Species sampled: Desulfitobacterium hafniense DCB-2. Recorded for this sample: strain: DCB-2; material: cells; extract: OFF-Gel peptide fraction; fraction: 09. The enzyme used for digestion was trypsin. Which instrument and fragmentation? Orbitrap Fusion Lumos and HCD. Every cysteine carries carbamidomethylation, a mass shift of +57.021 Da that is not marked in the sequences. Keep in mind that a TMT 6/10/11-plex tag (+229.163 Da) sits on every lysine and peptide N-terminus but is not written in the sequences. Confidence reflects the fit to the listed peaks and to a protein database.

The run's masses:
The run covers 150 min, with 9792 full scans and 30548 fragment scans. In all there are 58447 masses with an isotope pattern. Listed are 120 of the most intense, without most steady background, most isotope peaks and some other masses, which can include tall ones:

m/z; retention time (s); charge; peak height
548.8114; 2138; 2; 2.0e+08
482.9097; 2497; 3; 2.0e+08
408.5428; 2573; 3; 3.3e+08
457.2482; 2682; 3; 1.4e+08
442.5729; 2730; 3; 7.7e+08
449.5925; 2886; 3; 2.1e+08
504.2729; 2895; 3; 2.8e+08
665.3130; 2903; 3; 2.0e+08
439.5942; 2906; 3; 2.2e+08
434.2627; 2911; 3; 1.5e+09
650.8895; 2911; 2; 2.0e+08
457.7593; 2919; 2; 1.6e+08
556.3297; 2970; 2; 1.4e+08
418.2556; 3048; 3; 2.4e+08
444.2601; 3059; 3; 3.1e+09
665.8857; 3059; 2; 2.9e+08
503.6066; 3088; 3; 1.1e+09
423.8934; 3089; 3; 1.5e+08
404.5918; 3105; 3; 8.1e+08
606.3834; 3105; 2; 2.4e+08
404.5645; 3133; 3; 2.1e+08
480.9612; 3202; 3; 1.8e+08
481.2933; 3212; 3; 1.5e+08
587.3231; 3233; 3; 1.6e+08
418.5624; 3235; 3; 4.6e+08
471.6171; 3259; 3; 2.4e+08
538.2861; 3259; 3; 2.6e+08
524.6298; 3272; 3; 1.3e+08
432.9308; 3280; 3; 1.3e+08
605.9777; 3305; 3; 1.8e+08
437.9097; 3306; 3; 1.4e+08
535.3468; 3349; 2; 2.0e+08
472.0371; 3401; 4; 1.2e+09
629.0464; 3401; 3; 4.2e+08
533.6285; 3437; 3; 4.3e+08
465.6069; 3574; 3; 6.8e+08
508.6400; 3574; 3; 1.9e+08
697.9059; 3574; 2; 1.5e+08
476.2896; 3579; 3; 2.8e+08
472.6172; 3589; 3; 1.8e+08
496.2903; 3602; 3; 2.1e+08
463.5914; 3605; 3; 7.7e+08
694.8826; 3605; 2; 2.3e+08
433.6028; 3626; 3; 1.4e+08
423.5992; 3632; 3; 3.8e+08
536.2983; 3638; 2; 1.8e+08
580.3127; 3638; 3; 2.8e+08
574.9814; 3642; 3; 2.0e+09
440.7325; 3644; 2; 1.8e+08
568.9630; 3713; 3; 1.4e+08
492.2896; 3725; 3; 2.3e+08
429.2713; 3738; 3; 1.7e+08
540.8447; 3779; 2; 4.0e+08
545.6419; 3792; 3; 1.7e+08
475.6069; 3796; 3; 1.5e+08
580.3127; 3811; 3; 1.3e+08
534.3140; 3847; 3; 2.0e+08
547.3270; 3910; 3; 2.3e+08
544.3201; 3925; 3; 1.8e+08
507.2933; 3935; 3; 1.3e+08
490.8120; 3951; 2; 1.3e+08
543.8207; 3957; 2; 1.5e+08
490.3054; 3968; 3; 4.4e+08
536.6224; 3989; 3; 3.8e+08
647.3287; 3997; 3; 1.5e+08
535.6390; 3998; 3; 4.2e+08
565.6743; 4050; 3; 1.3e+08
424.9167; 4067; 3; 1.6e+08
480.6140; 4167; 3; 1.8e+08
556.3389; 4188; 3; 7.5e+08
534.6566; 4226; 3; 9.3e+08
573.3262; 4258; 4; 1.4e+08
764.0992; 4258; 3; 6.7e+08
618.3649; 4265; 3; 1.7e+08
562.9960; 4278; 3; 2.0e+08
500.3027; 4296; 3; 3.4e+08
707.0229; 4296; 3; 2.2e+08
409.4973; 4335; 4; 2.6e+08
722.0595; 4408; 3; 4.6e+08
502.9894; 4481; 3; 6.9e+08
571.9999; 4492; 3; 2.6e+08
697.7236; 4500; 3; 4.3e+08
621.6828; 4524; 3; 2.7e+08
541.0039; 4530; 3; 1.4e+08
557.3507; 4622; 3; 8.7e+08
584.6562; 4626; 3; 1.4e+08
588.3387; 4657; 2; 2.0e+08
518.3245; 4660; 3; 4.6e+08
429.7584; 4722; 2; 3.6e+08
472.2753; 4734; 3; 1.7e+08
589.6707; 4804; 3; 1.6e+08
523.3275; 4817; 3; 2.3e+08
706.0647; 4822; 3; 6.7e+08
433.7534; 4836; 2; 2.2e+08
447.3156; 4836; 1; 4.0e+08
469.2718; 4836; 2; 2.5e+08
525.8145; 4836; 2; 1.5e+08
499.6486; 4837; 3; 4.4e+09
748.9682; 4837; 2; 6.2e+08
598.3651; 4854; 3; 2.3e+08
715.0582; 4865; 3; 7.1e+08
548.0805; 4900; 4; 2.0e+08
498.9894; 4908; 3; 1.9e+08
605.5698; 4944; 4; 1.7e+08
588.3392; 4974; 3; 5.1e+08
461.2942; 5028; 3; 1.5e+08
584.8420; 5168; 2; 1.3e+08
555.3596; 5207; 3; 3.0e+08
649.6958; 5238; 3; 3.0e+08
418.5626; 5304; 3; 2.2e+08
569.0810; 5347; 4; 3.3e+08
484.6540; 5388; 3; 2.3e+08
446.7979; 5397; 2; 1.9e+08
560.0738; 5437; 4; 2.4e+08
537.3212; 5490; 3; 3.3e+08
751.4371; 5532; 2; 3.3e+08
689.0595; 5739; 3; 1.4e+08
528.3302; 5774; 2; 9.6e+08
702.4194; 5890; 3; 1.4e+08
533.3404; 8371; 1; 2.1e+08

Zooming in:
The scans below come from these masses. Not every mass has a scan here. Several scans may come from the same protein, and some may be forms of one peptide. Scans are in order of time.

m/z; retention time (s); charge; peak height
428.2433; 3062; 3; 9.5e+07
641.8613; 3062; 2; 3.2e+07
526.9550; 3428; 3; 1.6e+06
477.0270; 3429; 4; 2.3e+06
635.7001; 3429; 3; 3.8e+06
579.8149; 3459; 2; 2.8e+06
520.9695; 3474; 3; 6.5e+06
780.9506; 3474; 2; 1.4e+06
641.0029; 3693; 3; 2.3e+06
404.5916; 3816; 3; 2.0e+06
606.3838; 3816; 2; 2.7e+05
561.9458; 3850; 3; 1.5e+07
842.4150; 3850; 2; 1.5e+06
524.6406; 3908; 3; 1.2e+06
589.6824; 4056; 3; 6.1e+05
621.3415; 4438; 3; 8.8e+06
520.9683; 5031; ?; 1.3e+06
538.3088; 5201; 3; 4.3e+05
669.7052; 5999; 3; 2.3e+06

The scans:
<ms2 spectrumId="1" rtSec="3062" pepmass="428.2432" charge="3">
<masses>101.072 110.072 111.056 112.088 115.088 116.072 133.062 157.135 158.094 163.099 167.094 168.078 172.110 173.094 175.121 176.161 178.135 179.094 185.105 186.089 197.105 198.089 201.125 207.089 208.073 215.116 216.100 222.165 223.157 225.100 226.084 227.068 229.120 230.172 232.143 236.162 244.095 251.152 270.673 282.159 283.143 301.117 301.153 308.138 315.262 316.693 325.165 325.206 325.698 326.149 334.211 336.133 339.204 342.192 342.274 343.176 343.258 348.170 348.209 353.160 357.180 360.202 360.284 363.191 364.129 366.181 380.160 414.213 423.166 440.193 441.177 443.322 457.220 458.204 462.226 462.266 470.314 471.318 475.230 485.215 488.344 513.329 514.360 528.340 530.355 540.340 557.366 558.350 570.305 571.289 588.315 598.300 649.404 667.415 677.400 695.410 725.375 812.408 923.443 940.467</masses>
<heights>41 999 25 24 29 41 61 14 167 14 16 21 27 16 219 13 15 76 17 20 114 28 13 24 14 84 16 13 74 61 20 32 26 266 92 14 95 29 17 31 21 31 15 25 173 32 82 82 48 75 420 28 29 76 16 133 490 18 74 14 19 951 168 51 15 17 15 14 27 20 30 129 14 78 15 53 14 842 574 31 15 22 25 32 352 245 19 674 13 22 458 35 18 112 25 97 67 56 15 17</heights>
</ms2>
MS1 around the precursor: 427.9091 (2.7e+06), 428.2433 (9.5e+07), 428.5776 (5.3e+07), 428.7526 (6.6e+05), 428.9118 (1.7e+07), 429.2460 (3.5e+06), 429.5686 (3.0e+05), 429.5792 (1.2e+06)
Peaks accounted for: immonium Q = 101.07 | immonium H = 110.07 | immonium R-NH3 = 112.09 | y1-NH3 = 158.09 | y1 = 175.12 | int(QG) = 186.09 | int(SH-CO) = 197.11 | int(QS-H2O) = 198.09 | int(ID-CO) = 201.13 | int(SH-H2O) = 207.09 | y2-NH3 = 215.12 | int(QS) = 216.10 | int(HI-CO) = 223.16 | int(SH) = 225.10 | int(ID) = 229.12 | tag ion = 230.17 | y2 = 232.14 | int(DQ) = 244.10 | int(HI) = 251.15 | int(DQG) = 301.12 | a1 = 315.26 | b4-H2O²⁺ = 339.20 | y3-H2O = 342.19 | y3-NH3 = 343.18 | b1 = 343.26 | b4²⁺ = 348.21 | int(QSH) = 353.16 | int(IDQ) = 357.18 | y3 = 360.20 | y6²⁺ = 363.19 | int(HID) = 366.18 | a2 = 443.32 | y4-H2O = 457.22 | y4-NH3 = 458.20 | y8-NH3²⁺ = 462.23 | b6²⁺ = 462.27 | b2 = 471.32 | y4 = 475.23 | a3 = 530.36 | b3-H2O = 540.34 | b3 = 558.35 | y5-H2O = 570.31 | y5-NH3 = 571.29 | y5 = 588.32 | a4 = 667.42 | b4-H2O = 677.40 | b4 = 695.41 | y6 = 725.38 | y7 = 812.41 | y8-NH3 = 923.44 | y8 = 940.47
Best hit: LQSHIDQGR
Match probability: 0.99

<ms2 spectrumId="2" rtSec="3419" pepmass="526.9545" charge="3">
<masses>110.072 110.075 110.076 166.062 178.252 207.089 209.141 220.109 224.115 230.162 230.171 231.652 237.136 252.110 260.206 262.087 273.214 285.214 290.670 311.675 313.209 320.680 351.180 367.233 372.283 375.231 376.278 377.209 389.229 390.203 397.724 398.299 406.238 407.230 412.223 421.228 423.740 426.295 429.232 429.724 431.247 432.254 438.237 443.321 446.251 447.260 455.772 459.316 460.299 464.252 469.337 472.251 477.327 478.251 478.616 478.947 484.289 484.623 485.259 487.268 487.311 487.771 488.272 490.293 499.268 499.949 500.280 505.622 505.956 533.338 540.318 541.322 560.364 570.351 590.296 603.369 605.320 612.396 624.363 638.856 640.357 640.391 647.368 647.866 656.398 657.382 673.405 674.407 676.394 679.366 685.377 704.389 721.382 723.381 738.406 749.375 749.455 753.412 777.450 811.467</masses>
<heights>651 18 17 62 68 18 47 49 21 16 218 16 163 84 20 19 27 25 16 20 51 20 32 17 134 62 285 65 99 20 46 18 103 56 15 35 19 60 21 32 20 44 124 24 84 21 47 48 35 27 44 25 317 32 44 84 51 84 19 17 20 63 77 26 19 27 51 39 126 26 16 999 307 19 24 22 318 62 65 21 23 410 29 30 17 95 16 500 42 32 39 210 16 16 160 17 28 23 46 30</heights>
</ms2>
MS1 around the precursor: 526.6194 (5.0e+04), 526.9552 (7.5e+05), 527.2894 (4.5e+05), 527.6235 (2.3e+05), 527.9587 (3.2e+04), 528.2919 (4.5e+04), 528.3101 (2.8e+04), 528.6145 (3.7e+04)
Peaks accounted for: immonium H = 110.07 | y2-H2O²⁺ = 230.16 | tag ion = 230.17 | int(VHN) = 351.18 | y1 = 376.28 | b1 = 377.21 | y5-CH4SO²⁺ = 406.24 | b5-H2O²⁺ = 412.22 | b5²⁺ = 421.23 | b2-CH4SO = 426.30 | y5-H2O²⁺ = 429.23 | y5-NH3²⁺ = 429.72 | y5²⁺ = 438.24 | y6-CH4SO²⁺ = 455.77 | y2-H2O = 459.32 | y2-NH3 = 460.30 | y2 = 477.33 | b6²⁺ = 478.25 | y6²⁺ = 487.77 | y6²⁺ isotope = 488.27 | b2 = 490.29 | p-CH4SO³⁺ = 505.62 | b3-CH4SO = 541.32 | y3-CH4SO = 560.36 | b3 = 605.32 | y3 = 624.36 | b4-CH4SO = 640.39 | y4-CH4SO = 674.41 | a4 = 676.39 | b4 = 704.39 | y4-NH3 = 721.38 | y4 = 738.41 | b5-CH4SO = 777.45 | y5-CH4SO = 811.47
Best hit: M(+15.99)IDVHNM(+15.99)TK
Match probability: 0.99

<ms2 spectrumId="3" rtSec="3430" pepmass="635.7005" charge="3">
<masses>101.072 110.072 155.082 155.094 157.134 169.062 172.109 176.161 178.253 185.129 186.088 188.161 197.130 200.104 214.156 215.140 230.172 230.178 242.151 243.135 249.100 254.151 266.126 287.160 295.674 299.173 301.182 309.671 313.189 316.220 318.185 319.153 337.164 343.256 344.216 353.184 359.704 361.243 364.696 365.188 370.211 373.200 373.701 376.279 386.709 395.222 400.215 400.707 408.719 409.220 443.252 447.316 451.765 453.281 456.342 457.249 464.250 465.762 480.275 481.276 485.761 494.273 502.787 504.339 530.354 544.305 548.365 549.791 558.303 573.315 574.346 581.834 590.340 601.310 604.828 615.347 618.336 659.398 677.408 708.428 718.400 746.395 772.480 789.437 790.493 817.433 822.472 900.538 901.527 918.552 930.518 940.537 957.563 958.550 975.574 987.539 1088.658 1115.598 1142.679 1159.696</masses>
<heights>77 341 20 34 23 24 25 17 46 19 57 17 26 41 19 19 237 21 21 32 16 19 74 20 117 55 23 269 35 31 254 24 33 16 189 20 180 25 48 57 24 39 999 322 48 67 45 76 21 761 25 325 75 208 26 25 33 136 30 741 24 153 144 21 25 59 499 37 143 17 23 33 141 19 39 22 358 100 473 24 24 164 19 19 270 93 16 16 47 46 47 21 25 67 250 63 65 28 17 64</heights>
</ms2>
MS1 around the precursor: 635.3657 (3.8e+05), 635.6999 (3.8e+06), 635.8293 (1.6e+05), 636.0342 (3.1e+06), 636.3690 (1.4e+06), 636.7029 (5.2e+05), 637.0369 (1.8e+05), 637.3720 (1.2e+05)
Peaks accounted for: immonium Q = 101.07 | immonium H = 110.07 | int(AL-CO) = 157.13 | int(QA-CO) = 172.11 | int(AL) = 185.13 | int(GQ) = 186.09 | int(QA) = 200.10 | int(QL-CO) = 214.16 | int(LE-CO) = 215.14 | tag ion = 230.17 | int(QL) = 242.15 | int(LE) = 243.14 | int(HQ) = 266.13 | int(LGQ) = 299.17 | b3²⁺ = 309.67 | int(QAL) = 313.19 | a1 = 316.22 | int(HQA) = 337.16 | b1 = 344.22 | b4-H2O²⁺ = 364.70 | b4-NH3²⁺ = 365.19 | int(QALG) = 370.21 | b4²⁺ = 373.70 | y1 = 376.28 | b5-H2O²⁺ = 400.22 | b5-NH3²⁺ = 400.71 | b5²⁺ = 409.22 | y2 = 447.32 | a2 = 453.28 | b6-NH3²⁺ = 457.25 | b2-NH3 = 464.25 | b6²⁺ = 465.76 | b2 = 481.28 | b7-NH3²⁺ = 485.76 | b7²⁺ = 494.27 | y3-H2O = 530.35 | y3 = 548.37 | b8-NH3²⁺ = 549.79 | b8²⁺ = 558.30 | a3 = 590.34 | b3-NH3 = 601.31 | b3 = 618.34 | y4-H2O = 659.40 | y4 = 677.41 | a4 = 718.40 | b4 = 746.40 | y5-H2O = 772.48 | a5 = 789.44 | y5 = 790.49 | b5 = 817.43 | y6-H2O = 900.54 | y6-NH3 = 901.53 | y6 = 918.55 | b6 = 930.52 | y7-H2O = 957.56 | y7-NH3 = 958.55 | y7 = 975.57 | b7 = 987.54 | y8 = 1088.66 | b8 = 1115.60 | y9-NH3 = 1142.68 | y9 = 1159.70
Best hit: NHHQALGQLETAK
Match probability: 0.99

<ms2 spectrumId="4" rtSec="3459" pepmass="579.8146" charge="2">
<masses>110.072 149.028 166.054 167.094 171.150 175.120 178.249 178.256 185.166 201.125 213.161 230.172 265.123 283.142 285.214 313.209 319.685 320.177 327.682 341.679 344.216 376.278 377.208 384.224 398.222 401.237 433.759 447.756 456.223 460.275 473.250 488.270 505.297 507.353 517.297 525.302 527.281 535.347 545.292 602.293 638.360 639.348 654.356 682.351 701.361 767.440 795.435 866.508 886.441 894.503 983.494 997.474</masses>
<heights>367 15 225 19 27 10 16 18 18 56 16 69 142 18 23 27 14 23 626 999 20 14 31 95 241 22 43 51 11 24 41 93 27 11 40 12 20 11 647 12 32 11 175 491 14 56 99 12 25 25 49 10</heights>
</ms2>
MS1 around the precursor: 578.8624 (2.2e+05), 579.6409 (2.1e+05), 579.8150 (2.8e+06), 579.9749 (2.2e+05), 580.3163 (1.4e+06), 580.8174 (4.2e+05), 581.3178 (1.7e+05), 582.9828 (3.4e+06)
Peaks accounted for: immonium H = 110.07 | y1 = 166.05 | int(LV-CO) = 185.17 | y2-CH4SO = 201.13 | int(LV) = 213.16 | tag ion = 230.17 | y2 = 265.12 | b5²⁺ = 341.68 | b1 = 344.22 | b6²⁺ = 398.22 | b2 = 401.24 | b7²⁺ = 447.76 | a3 = 460.28 | b3 = 488.27 | a4 = 517.30 | b4-H2O = 527.28 | b4 = 545.29 | a5 = 654.36 | b5 = 682.35 | a6 = 767.44 | b6 = 795.44 | a7 = 866.51 | b7 = 894.50
Best hit: NGSGHLVVM(+15.99)
Match probability: 0.99

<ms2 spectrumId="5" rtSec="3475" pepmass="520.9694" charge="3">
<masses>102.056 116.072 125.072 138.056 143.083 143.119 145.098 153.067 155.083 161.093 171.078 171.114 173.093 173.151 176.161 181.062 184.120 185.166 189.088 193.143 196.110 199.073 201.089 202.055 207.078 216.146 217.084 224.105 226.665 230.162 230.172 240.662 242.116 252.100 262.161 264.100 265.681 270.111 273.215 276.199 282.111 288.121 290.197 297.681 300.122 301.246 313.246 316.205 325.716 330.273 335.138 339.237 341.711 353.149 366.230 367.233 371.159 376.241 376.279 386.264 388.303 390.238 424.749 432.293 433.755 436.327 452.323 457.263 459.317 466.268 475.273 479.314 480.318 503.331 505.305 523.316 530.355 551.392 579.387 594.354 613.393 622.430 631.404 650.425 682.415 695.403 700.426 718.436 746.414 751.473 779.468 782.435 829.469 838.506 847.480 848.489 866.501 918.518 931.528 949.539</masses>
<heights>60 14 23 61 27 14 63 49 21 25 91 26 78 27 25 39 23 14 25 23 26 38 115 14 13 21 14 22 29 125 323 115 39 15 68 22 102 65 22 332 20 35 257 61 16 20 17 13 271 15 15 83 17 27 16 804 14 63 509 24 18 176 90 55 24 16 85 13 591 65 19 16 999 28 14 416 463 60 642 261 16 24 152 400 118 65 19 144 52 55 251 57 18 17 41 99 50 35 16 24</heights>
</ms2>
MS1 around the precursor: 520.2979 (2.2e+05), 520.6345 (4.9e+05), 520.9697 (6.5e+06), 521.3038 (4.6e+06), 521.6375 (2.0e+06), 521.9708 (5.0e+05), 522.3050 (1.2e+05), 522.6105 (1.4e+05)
Peaks accounted for: immonium E = 102.06 | int(VA-CO) = 143.12 | int(TA-CO) = 145.10 | int(TA-H2O) = 155.08 | int(ST-CO) = 161.09 | int(ST-H2O) = 171.08 | int(VA) = 171.11 | int(TA) = 173.09 | b1²⁺ = 184.12 | int(ST) = 189.09 | int(ES-H2O) = 199.07 | int(AE) = 201.09 | int(ES) = 217.08 | y2-CH4SO²⁺ = 230.16 | tag ion = 230.17 | b2²⁺ = 240.66 | y2²⁺ = 262.16 | y3-CH4SO²⁺ = 265.68 | int(AES-H2O) = 270.11 | int(AES) = 288.12 | b3²⁺ = 290.20 | y3²⁺ = 297.68 | b4²⁺ = 325.72 | a1 = 339.24 | b1 = 367.23 | y1 = 376.28 | b5²⁺ = 390.24 | b6-H2O²⁺ = 424.75 | b6²⁺ = 433.76 | a2 = 452.32 | y2-CH4SO = 459.32 | b7-H2O²⁺ = 475.27 | b2 = 480.32 | y2-H2O = 505.31 | y2 = 523.32 | y3-CH4SO = 530.36 | a3 = 551.39 | b3 = 579.39 | y3 = 594.35 | a4 = 622.43 | y4-CH4SO = 631.40 | b4 = 650.43 | y4 = 695.40 | y5-CH4SO = 718.44 | a5 = 751.47 | b5 = 779.47 | y5 = 782.44 | a6 = 838.51 | y6-CH4SO = 847.48 | b6-H2O = 848.49 | b6 = 866.50 | y7-CH4SO = 918.52 | b7-H2O = 949.54
Best hit: HLVAESTAM(+15.99)K
Match probability: 0.99

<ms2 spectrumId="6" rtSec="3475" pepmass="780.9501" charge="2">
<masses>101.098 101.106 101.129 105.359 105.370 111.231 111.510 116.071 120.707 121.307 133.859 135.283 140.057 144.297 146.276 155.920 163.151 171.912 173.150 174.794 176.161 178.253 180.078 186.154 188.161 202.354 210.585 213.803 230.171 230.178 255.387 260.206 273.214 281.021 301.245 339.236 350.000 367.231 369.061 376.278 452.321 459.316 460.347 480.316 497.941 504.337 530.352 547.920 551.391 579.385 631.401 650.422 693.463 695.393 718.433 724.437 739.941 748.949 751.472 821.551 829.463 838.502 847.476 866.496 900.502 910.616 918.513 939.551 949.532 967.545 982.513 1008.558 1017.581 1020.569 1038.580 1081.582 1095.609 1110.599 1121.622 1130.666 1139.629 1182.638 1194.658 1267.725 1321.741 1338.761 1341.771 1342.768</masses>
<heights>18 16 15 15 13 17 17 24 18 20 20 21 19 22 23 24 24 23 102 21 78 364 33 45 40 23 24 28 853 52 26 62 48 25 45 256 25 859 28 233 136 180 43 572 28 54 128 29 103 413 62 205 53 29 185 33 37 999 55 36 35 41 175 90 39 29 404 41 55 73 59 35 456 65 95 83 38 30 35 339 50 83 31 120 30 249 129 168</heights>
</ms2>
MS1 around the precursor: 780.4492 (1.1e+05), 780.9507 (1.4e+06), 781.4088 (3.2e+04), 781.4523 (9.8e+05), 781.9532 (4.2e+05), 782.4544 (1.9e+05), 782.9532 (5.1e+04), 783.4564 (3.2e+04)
Same neutral mass as scan 5, in a different charge state and at about the same time. Recurring here: that scan's b1, b2, b3, b4, b6, y1 and y4.
Peaks accounted for: tag ion = 230.17 | a1 = 339.24 | b1 = 367.23 | y1 = 376.28 | a2 = 452.32 | y2-CH4SO = 459.32 | b2 = 480.32 | y3-CH4SO = 530.35 | a3 = 551.39 | b3 = 579.39 | y4-CH4SO = 631.40 | b4 = 650.42 | y4 = 695.39 | y5-CH4SO = 718.43 | p-CH4SO²⁺ = 748.95 | a6 = 838.50 | y6-CH4SO = 847.48 | b6 = 866.50 | y7-CH4SO = 918.51 | a7 = 939.55 | b7-H2O = 949.53 | b7 = 967.55 | y7 = 982.51 | y8-CH4SO = 1017.58 | b8-H2O = 1020.57 | b8 = 1038.58 | y8 = 1081.58 | b9-CH4SO = 1121.62 | y9-CH4SO = 1130.67 | y9 = 1194.66
Best hit: HLVAESTAM(+15.99)K
Match probability: 0.99

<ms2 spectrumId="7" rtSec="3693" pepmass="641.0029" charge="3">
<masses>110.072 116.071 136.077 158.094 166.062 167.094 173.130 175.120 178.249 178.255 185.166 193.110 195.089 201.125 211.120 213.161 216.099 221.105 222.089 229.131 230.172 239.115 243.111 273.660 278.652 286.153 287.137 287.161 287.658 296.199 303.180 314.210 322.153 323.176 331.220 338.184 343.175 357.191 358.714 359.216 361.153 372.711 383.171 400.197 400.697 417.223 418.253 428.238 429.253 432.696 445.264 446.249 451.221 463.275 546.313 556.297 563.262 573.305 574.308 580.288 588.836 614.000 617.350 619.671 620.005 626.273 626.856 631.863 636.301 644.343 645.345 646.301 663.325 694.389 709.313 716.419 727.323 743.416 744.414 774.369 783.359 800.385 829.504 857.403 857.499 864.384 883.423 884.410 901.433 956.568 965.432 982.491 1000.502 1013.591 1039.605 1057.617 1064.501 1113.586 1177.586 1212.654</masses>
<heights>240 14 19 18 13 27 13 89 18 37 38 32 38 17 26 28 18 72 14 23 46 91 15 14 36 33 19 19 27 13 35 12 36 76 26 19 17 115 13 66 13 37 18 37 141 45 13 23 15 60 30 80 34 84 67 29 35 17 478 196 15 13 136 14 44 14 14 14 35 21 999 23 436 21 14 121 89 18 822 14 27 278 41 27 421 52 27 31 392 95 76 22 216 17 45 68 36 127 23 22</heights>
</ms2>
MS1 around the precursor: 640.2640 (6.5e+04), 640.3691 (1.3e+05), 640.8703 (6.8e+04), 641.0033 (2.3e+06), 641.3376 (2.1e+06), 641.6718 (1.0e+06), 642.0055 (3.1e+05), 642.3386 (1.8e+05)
Peaks accounted for: immonium H = 110.07 | immonium Y = 136.08 | y1-NH3 = 158.09 | int(VT-CO) = 173.13 | y1 = 175.12 | int(VL-CO) = 185.17 | int(VT) = 201.13 | int(TH-CO) = 211.12 | int(VL) = 213.16 | int(SQ) = 216.10 | int(TH-H2O) = 221.11 | tag ion = 230.17 | int(TH) = 239.12 | int(NQ) = 243.11 | y2-NH3 = 286.15 | int(SQA) = 287.14 | int(LVT-H2O) = 296.20 | y2 = 303.18 | int(LVT) = 314.21 | a1 = 331.22 | int(VTH) = 338.18 | b1 = 359.22 | y3-NH3 = 400.20 | y6-CH4SO²⁺ = 400.70 | y3 = 417.22 | a2 = 418.25 | b2-H2O = 428.24 | y6²⁺ = 432.70 | b2 = 446.25 | a3 = 546.31 | b3-H2O = 556.30 | y4-NH3 = 563.26 | b3 = 574.31 | y4 = 580.29 | b9-H2O²⁺ = 588.84 | a4 = 617.35 | p-CH4SO³⁺ = 619.67 | b4 = 645.35 | y5-CH4SO = 663.33 | a5 = 716.42 | y5 = 727.32 | b5 = 744.41 | y6-CH4SO = 800.39 | a6 = 829.50 | b6 = 857.50 | y6 = 864.38 | y7-CH4SO = 901.43 | b7 = 956.57 | y7 = 965.43 | y8-CH4SO = 1000.50 | b8-H2O = 1039.61 | b8 = 1057.62 | y8 = 1064.50 | y9-CH4SO = 1113.59 | y9 = 1177.59 | y10-CH4SO = 1212.65
Best hit: ESQAVLVTHM(+15.99)YNQR
Match probability: 0.99

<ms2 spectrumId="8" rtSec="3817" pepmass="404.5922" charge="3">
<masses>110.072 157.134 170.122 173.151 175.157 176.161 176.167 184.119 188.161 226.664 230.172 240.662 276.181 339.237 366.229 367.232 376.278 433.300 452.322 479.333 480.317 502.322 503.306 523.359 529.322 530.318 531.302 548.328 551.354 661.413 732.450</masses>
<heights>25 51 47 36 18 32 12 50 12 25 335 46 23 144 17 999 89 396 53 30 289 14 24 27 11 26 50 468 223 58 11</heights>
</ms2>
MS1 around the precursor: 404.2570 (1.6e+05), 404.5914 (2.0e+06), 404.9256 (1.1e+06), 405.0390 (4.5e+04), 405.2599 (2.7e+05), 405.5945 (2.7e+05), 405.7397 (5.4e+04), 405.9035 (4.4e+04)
Peaks accounted for: immonium H = 110.07 | b1²⁺ = 184.12 | tag ion = 230.17 | b2²⁺ = 240.66 | b3²⁺ = 276.18 | a1 = 339.24 | b1 = 367.23 | y1 = 376.28 | y2 = 433.30 | a2 = 452.32 | b2 = 480.32 | a3 = 523.36 | y3-H2O = 530.32 | y3-NH3 = 531.30 | y3 = 548.33 | b3 = 551.35 | y4 = 661.41 | y5 = 732.45
Best hit: HIAIN(+0.98)GK
Match probability: 0.99

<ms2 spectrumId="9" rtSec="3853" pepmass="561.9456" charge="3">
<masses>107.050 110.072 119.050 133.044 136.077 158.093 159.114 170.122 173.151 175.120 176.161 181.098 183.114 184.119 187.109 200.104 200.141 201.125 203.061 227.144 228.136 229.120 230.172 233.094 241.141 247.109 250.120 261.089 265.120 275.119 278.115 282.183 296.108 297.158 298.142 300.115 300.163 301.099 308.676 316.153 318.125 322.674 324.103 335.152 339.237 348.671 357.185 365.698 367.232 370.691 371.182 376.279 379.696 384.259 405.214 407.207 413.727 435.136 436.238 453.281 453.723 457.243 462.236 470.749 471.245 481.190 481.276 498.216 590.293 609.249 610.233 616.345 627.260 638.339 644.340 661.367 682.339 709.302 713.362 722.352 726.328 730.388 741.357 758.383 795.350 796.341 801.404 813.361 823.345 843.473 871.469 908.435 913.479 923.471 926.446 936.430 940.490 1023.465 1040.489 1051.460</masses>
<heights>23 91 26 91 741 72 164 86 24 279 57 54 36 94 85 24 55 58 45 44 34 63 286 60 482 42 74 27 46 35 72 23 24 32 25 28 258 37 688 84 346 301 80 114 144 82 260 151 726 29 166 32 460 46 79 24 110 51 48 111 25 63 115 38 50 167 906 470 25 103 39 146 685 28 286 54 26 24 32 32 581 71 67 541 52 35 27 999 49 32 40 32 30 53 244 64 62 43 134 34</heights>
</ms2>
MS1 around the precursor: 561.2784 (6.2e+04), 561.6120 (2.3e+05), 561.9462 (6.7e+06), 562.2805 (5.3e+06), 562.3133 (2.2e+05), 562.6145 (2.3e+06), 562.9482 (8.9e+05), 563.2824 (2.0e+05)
Peaks accounted for: immonium H = 110.07 | immonium C(cam) = 133.04 | immonium Y = 136.08 | y1-NH3 = 158.09 | int(SV-CO) = 159.11 | y1 = 175.12 | int(LS-H2O) = 183.11 | b1²⁺ = 184.12 | int(SV) = 187.11 | int(NL-CO) = 200.14 | int(LS) = 201.13 | int(NL) = 228.14 | int(VE) = 229.12 | tag ion = 230.17 | b2²⁺ = 241.14 | int(NY-CO) = 250.12 | int(NY) = 278.12 | int(YC-CO) = 296.11 | int(SVE-H2O) = 298.14 | int(SVE) = 316.15 | y2-NH3 = 318.13 | b3²⁺ = 322.67 | int(YC) = 324.10 | y2 = 335.15 | a1 = 339.24 | b1 = 367.23 | b4-H2O²⁺ = 370.69 | b4-NH3²⁺ = 371.18 | b4²⁺ = 379.70 | b5²⁺ = 436.24 | a2 = 453.28 | b6-H2O²⁺ = 470.75 | b6-NH3²⁺ = 471.25 | y3-NH3 = 481.19 | b2 = 481.28 | y3 = 498.22 | y4-H2O = 609.25 | y4-NH3 = 610.23 | a3 = 616.35 | y4 = 627.26 | b3 = 644.34 | y5-NH3 = 709.30 | y5 = 726.33 | a4 = 730.39 | b4-NH3 = 741.36 | b4 = 758.38 | y6-H2O = 795.35 | y6-NH3 = 796.34 | y6 = 813.36 | a5 = 843.47 | b5 = 871.47 | y7-H2O = 908.44 | y7 = 926.45 | b6-H2O = 940.49 | y8-NH3 = 1023.47 | y8 = 1040.49
Best hit: HNYNLSVEYCR
Match probability: 0.99

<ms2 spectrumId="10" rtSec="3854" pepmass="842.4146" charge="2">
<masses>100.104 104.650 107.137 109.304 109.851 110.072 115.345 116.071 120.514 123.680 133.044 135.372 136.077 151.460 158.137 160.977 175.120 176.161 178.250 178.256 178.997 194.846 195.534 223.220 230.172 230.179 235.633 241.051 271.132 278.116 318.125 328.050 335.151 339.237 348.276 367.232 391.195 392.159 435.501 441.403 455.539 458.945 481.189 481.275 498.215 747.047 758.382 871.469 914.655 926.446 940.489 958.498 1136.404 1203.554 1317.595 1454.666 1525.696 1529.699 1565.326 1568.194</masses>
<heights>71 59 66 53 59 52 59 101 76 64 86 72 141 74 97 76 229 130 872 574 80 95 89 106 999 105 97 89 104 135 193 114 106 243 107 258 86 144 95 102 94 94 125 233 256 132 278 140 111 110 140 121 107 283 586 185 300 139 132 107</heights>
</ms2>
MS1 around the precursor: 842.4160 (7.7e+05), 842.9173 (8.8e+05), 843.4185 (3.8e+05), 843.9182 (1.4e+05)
The same neutral mass as scan 9, in a different charge state and at about the same time. Recurring here: that scan's b1, b2, b4, b5, y1, y2, y3 and y7.
Peaks accounted for: immonium H = 110.07 | immonium C(cam) = 133.04 | immonium Y = 136.08 | y1 = 175.12 | tag ion = 230.17 | y2-NH3 = 318.13 | y2 = 335.15 | a1 = 339.24 | b1 = 367.23 | int(NYN) = 392.16 | y3-NH3 = 481.19 | b2 = 481.28 | y3 = 498.22 | b4 = 758.38 | b5 = 871.47 | y7 = 926.45 | b6-H2O = 940.49 | b6 = 958.50 | y9 = 1203.55 | y10 = 1317.60
Best hit: HNYNLSVEYCR
Match probability: 0.99

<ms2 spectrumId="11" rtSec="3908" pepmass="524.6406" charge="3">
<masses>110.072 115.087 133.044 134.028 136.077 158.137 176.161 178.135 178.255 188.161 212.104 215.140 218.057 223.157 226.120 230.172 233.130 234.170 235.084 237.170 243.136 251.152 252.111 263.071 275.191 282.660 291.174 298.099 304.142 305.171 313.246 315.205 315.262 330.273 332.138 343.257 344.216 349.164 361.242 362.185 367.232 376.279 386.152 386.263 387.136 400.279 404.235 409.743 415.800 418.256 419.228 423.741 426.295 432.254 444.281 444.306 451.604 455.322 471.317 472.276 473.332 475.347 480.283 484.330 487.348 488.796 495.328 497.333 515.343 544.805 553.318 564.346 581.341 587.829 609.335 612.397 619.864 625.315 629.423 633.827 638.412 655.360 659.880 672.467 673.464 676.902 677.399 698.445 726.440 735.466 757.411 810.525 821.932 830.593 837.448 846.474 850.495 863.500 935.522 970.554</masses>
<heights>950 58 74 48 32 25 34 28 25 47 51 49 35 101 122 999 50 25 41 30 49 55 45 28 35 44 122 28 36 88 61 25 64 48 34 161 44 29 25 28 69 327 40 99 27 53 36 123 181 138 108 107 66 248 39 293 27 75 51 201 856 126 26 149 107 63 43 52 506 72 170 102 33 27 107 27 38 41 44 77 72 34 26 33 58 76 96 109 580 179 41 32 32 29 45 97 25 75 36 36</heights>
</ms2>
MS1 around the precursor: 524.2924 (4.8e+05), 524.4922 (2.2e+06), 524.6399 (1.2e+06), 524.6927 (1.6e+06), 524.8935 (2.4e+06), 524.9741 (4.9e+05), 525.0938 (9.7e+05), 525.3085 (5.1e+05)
Peaks accounted for: immonium H = 110.07 | immonium Y = 136.08 | tag ion = 230.17 | b3²⁺ = 305.17 | b1 = 344.22 | y1 = 376.28 | b5²⁺ = 419.23 | a2 = 444.28 | b2 = 472.28 | y2 = 475.35 | a3 = 581.34 | b3 = 609.34 | y3 = 638.41 | y4 = 735.47 | b5 = 837.45 | y5 = 850.50
Best hit: NQHLDPYVK
Match probability: 0.99

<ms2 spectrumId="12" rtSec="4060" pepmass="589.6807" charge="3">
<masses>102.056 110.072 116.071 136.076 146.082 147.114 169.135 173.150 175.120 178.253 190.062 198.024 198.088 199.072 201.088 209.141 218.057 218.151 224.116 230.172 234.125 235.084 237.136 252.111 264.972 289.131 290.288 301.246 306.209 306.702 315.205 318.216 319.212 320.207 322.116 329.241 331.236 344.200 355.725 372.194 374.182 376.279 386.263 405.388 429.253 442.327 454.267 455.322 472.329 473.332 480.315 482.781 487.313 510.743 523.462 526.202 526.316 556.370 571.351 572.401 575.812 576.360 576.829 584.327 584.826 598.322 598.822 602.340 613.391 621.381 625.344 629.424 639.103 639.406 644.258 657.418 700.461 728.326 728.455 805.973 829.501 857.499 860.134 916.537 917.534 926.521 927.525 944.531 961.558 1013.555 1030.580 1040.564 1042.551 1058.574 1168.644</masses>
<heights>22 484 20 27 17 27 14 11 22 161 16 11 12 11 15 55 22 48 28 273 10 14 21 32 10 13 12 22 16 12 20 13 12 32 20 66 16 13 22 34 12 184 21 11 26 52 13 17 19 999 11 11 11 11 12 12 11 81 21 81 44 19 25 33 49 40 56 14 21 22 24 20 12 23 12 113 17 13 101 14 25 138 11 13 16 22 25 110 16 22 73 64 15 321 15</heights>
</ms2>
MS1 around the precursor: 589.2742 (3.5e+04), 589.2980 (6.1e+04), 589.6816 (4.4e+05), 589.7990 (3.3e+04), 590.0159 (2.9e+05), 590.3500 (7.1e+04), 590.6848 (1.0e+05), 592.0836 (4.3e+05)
Peaks accounted for: immonium E = 102.06 | immonium H = 110.07 | int(AE) = 201.09 | int(HV-CO) = 209.14 | int(NH-CO) = 224.12 | tag ion = 230.17 | int(HV) = 237.14 | int(NH) = 252.11 | a1 = 301.25 | b1 = 329.24 | y1 = 376.28 | b2 = 442.33 | y2-H2O = 455.32 | y2 = 473.33 | b3 = 556.37 | y3 = 572.40 | b9²⁺ = 598.32 | b9²⁺ isotope = 598.82 | a4 = 629.42 | b4-H2O = 639.41 | b4 = 657.42 | a5 = 700.46 | b5 = 728.46 | a6 = 829.50 | b6 = 857.50 | a7 = 916.54 | b7-H2O = 926.52 | b7-H2O isotope = 927.53 | b7 = 944.53 | a8 = 1030.58 | b8-H2O = 1040.56 | b8 = 1058.57
Best hit: VLNTAESNHVPK
Match probability: 0.99

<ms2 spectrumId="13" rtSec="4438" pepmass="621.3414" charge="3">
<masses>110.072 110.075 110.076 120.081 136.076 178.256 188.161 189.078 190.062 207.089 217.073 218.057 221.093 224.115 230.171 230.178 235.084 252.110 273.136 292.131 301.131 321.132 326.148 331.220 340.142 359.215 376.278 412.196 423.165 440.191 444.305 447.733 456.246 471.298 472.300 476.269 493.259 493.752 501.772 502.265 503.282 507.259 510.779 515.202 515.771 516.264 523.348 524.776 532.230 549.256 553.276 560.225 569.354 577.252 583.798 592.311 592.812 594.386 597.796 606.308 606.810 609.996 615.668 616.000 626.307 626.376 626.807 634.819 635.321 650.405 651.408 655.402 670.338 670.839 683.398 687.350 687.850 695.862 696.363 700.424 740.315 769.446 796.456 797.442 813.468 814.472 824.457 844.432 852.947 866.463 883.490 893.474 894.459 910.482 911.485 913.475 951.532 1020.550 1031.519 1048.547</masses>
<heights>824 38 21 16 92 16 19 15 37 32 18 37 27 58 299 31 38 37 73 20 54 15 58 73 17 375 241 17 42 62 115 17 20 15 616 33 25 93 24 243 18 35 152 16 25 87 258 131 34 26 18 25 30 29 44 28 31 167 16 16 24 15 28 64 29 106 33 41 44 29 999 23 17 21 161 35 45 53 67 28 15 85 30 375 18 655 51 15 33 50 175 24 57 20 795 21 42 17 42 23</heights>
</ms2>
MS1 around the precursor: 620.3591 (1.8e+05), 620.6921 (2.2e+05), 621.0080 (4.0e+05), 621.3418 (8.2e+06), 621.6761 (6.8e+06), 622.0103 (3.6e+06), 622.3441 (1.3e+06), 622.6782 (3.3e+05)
Peaks accounted for: immonium H = 110.07 | immonium F = 120.08 | immonium Y = 136.08 | int(YG) = 221.09 | int(NH-CO) = 224.12 | tag ion = 230.17 | int(NH) = 252.11 | int(HY-CO) = 273.14 | int(YGA) = 292.13 | int(HY) = 301.13 | int(PGGN) = 326.15 | a1 = 331.22 | b1 = 359.22 | y1 = 376.28 | int(PGGNN) = 440.19 | a2 = 444.31 | b2 = 472.30 | y6²⁺ = 476.27 | b8-H2O²⁺ = 515.77 | b8-NH3²⁺ = 516.26 | y2 = 523.35 | b8²⁺ = 524.78 | b3 = 569.35 | int(PGGNNH) = 577.25 | y3 = 594.39 | b9-NH3²⁺ = 597.80 | b9²⁺ = 606.31 | b9²⁺ isotope = 606.81 | p-NH3³⁺ = 615.67 | b10-NH3²⁺ = 626.31 | b4 = 626.38 | b10-NH3²⁺ isotope = 626.81 | b10²⁺ = 634.82 | b10²⁺ isotope = 635.32 | y4 = 651.41 | a5 = 655.40 | b11²⁺ = 670.34 | b11²⁺ isotope = 670.84 | b5 = 683.40 | y11-NH3²⁺ = 687.35 | y11-NH3²⁺ isotope = 687.85 | y11²⁺ = 695.86 | y11²⁺ isotope = 696.36 | a6 = 769.45 | b6 = 797.44 | y5 = 814.47 | a7 = 883.49 | b7-H2O = 893.47 | b7-NH3 = 894.46 | b7 = 911.49 | y6 = 951.53 | a8 = 1020.55 | b8-NH3 = 1031.52 | b8 = 1048.55
Best hit: ELPGGNNHYGAFK
Match probability: 0.99

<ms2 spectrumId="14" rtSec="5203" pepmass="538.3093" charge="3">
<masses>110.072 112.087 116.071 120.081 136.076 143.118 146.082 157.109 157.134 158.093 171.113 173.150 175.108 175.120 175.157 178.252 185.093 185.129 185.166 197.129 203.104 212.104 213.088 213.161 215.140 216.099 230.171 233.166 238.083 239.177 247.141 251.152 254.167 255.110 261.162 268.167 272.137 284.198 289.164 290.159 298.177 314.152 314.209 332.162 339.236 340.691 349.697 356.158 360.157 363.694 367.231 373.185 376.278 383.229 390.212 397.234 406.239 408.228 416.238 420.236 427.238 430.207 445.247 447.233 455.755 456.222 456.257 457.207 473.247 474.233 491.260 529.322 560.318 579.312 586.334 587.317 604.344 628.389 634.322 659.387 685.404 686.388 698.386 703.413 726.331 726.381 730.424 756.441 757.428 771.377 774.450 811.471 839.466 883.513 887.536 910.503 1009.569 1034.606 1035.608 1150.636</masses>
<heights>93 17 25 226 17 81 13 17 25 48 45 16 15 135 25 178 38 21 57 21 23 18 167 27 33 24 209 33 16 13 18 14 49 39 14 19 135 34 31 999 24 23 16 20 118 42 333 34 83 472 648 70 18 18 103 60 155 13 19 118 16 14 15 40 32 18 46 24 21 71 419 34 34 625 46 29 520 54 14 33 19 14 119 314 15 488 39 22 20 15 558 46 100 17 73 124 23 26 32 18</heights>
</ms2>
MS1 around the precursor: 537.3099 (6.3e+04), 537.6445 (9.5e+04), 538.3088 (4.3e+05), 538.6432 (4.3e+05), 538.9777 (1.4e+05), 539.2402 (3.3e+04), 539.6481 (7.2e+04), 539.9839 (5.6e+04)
Peaks accounted for: immonium H = 110.07 | immonium R-NH3 = 112.09 | immonium F = 120.08 | int(AV-CO) = 143.12 | y1-H2O = 157.11 | int(IA-CO) = 157.13 | y1-NH3 = 158.09 | int(AV) = 171.11 | int(TT-CO) = 175.11 | y1 = 175.12 | int(PD-CO) = 185.09 | int(IA) = 185.13 | int(VI-CO) = 185.17 | int(IT-H2O) = 197.13 | int(TT) = 203.10 | int(PD) = 213.09 | int(VI) = 213.16 | int(IT) = 215.14 | int(TN) = 216.10 | tag ion = 230.17 | int(FI-CO) = 233.17 | int(FI) = 261.16 | y2-NH3 = 272.14 | int(IAV) = 284.20 | y2 = 289.16 | b3²⁺ = 290.16 | int(VIT) = 314.21 | a1 = 339.24 | int(PDF) = 360.16 | b4²⁺ = 363.69 | b1 = 367.23 | y3-NH3 = 373.19 | y3 = 390.21 | b5²⁺ = 420.24 | b6²⁺ = 455.76 | y4-H2O = 473.25 | y4-NH3 = 474.23 | y4 = 491.26 | b3 = 579.31 | y5-H2O = 586.33 | y5-NH3 = 587.32 | y5 = 604.34 | y6-H2O = 685.40 | y6-NH3 = 686.39 | a4 = 698.39 | y6 = 703.41 | b4 = 726.38 | y7-H2O = 756.44 | y7-NH3 = 757.43 | y7 = 774.45 | a5 = 811.47 | b5 = 839.47 | y8 = 887.54 | b6 = 910.50 | b7 = 1009.57 | y9 = 1034.61 | y9 isotope = 1035.61
Best hit: HPDFIAVITTNR
Match probability: 0.99

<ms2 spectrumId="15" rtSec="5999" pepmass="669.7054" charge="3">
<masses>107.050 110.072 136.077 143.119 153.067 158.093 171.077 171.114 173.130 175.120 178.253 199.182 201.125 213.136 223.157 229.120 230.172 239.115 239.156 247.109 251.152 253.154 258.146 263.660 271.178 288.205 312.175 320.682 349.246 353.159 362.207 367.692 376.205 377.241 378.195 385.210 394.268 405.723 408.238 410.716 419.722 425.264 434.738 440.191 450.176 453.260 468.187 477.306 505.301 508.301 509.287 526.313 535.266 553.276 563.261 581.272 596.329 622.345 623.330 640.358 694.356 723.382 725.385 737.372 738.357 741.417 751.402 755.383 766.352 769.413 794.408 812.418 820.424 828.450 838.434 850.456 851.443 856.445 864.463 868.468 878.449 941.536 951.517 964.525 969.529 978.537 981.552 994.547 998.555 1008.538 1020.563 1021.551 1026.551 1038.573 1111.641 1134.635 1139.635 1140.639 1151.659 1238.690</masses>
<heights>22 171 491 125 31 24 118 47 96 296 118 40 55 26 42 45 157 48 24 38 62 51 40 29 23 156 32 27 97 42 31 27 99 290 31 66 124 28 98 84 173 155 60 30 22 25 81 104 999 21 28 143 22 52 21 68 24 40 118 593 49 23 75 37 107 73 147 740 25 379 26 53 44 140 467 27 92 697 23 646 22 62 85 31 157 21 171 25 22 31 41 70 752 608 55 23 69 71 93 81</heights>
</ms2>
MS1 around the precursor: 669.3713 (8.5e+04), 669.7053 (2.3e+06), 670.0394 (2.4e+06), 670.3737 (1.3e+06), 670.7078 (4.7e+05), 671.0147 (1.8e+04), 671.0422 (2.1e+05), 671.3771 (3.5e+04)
Peaks accounted for: immonium H = 110.07 | immonium Y = 136.08 | int(LG-CO) = 143.12 | y1-NH3 = 158.09 | int(LG) = 171.11 | int(SL-CO) = 173.13 | y1 = 175.12 | int(SL) = 201.13 | y3²⁺ = 213.14 | int(HL-CO) = 223.16 | int(LD) = 229.12 | tag ion = 230.17 | int(TH) = 239.12 | int(HL) = 251.15 | int(SLG) = 258.15 | y4²⁺ = 263.66 | y2-NH3 = 271.18 | y2 = 288.21 | y5²⁺ = 320.68 | a1 = 349.25 | int(NTH) = 353.16 | b1 = 377.24 | y6²⁺ = 378.20 | y3-NH3 = 408.24 | y3 = 425.26 | y7²⁺ = 434.74 | int(DNTH) = 468.19 | a2 = 477.31 | b2 = 505.30 | y4-H2O = 508.30 | y4-NH3 = 509.29 | y4 = 526.31 | y5-H2O = 622.35 | y5-NH3 = 623.33 | y5 = 640.36 | y6-H2O = 737.37 | y6-NH3 = 738.36 | a4 = 741.42 | b4-H2O = 751.40 | y6 = 755.38 | b4 = 769.41 | a5 = 828.45 | b5-H2O = 838.43 | y7-H2O = 850.46 | y7-NH3 = 851.44 | b5 = 856.45 | y7 = 868.47 | a6 = 941.54 | b6-H2O = 951.52 | y8-NH3 = 964.53 | b6 = 969.53 | y8 = 981.55 | a7 = 998.56 | b7-H2O = 1008.54 | y9-H2O = 1020.56 | y9-NH3 = 1021.55 | b7 = 1026.55 | y9 = 1038.57 | a8 = 1111.64 | y10-NH3 = 1134.64 | b8 = 1139.64 | b8 isotope = 1140.64 | y10 = 1151.66 | y11 = 1238.69
Best hit: FQYTSLGLLDNTHLR
Match probability: 0.99

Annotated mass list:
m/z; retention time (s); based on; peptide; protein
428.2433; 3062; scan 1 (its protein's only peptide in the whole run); LQSHIDQGR; YicC family protein (B8FSC4) (rests on one peptide)
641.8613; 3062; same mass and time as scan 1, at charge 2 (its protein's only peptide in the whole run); LQSHIDQGR; YicC family protein (B8FSC4) (rests on one peptide)
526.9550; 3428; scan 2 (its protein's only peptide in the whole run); M(+15.99)IDVHNM(+15.99)TK; ABC transporter related (B8G2K1) (rests on one peptide)
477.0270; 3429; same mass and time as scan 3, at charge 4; NHHQALGQLETAK; Integron cassette protein domain-containing protein (B8G2H1)
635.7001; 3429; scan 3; NHHQALGQLETAK; Integron cassette protein domain-containing protein (B8G2H1)
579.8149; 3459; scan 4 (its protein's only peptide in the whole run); NGSGHLVVM(+15.99); Prevent-host-death family protein (B8FWJ4) (rests on one peptide)
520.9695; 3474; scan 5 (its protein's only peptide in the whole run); HLVAESTAM(+15.99)K; PAS modulated sigma54 specific transcriptional regulator, Fis family (B8FV24) (rests on one peptide)
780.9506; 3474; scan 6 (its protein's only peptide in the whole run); HLVAESTAM(+15.99)K; PAS modulated sigma54 specific transcriptional regulator, Fis family (B8FV24) (rests on one peptide)
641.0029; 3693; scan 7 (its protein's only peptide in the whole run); ESQAVLVTHM(+15.99)YNQR; flgK (rests on one peptide)
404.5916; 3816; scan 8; HIAIN(+0.98)GK; Integron cassette protein domain-containing protein (B8G2H1)
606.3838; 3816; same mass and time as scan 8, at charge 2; HIAIN(+0.98)GK; Integron cassette protein domain-containing protein (B8G2H1)
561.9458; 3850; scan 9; HNYNLSVEYCR; Methyltransferase type 12 (B8FVR5)
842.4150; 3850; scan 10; HNYNLSVEYCR; Methyltransferase type 12 (B8FVR5)
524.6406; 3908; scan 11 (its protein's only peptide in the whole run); NQHLDPYVK; Sigma54 specific transcriptional regulator, Fis family (B8FV05) (rests on one peptide)
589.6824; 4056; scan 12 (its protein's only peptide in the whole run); VLNTAESNHVPK; Uncharacterized protein (B8G043) (rests on one peptide)
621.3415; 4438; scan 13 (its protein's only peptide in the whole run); ELPGGNNHYGAFK; DUF3786 domain-containing protein (B8FV80) (rests on one peptide)
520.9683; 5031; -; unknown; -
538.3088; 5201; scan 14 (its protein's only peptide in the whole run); HPDFIAVITTNR; ATPase associated with various cellular activities AAA_5 (B8FQE6) (rests on one peptide)
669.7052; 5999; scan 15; FQYTSLGLLDNTHLR; Methyltransferase type 12 (B8FVR5)

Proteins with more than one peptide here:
- Scans 3 and 8: 2 peptides of Integron cassette protein domain-containing protein (Dhaf_3303, B8G2H1). These scans cover residues 85-97 and 226-232 of its 307 residues.
- Scans 9, 10 and 15: 2 peptides of Methyltransferase type 12 (Dhaf_4464, B8FVR5). These scans cover residues 151-165 and 499-509 of its 543 residues.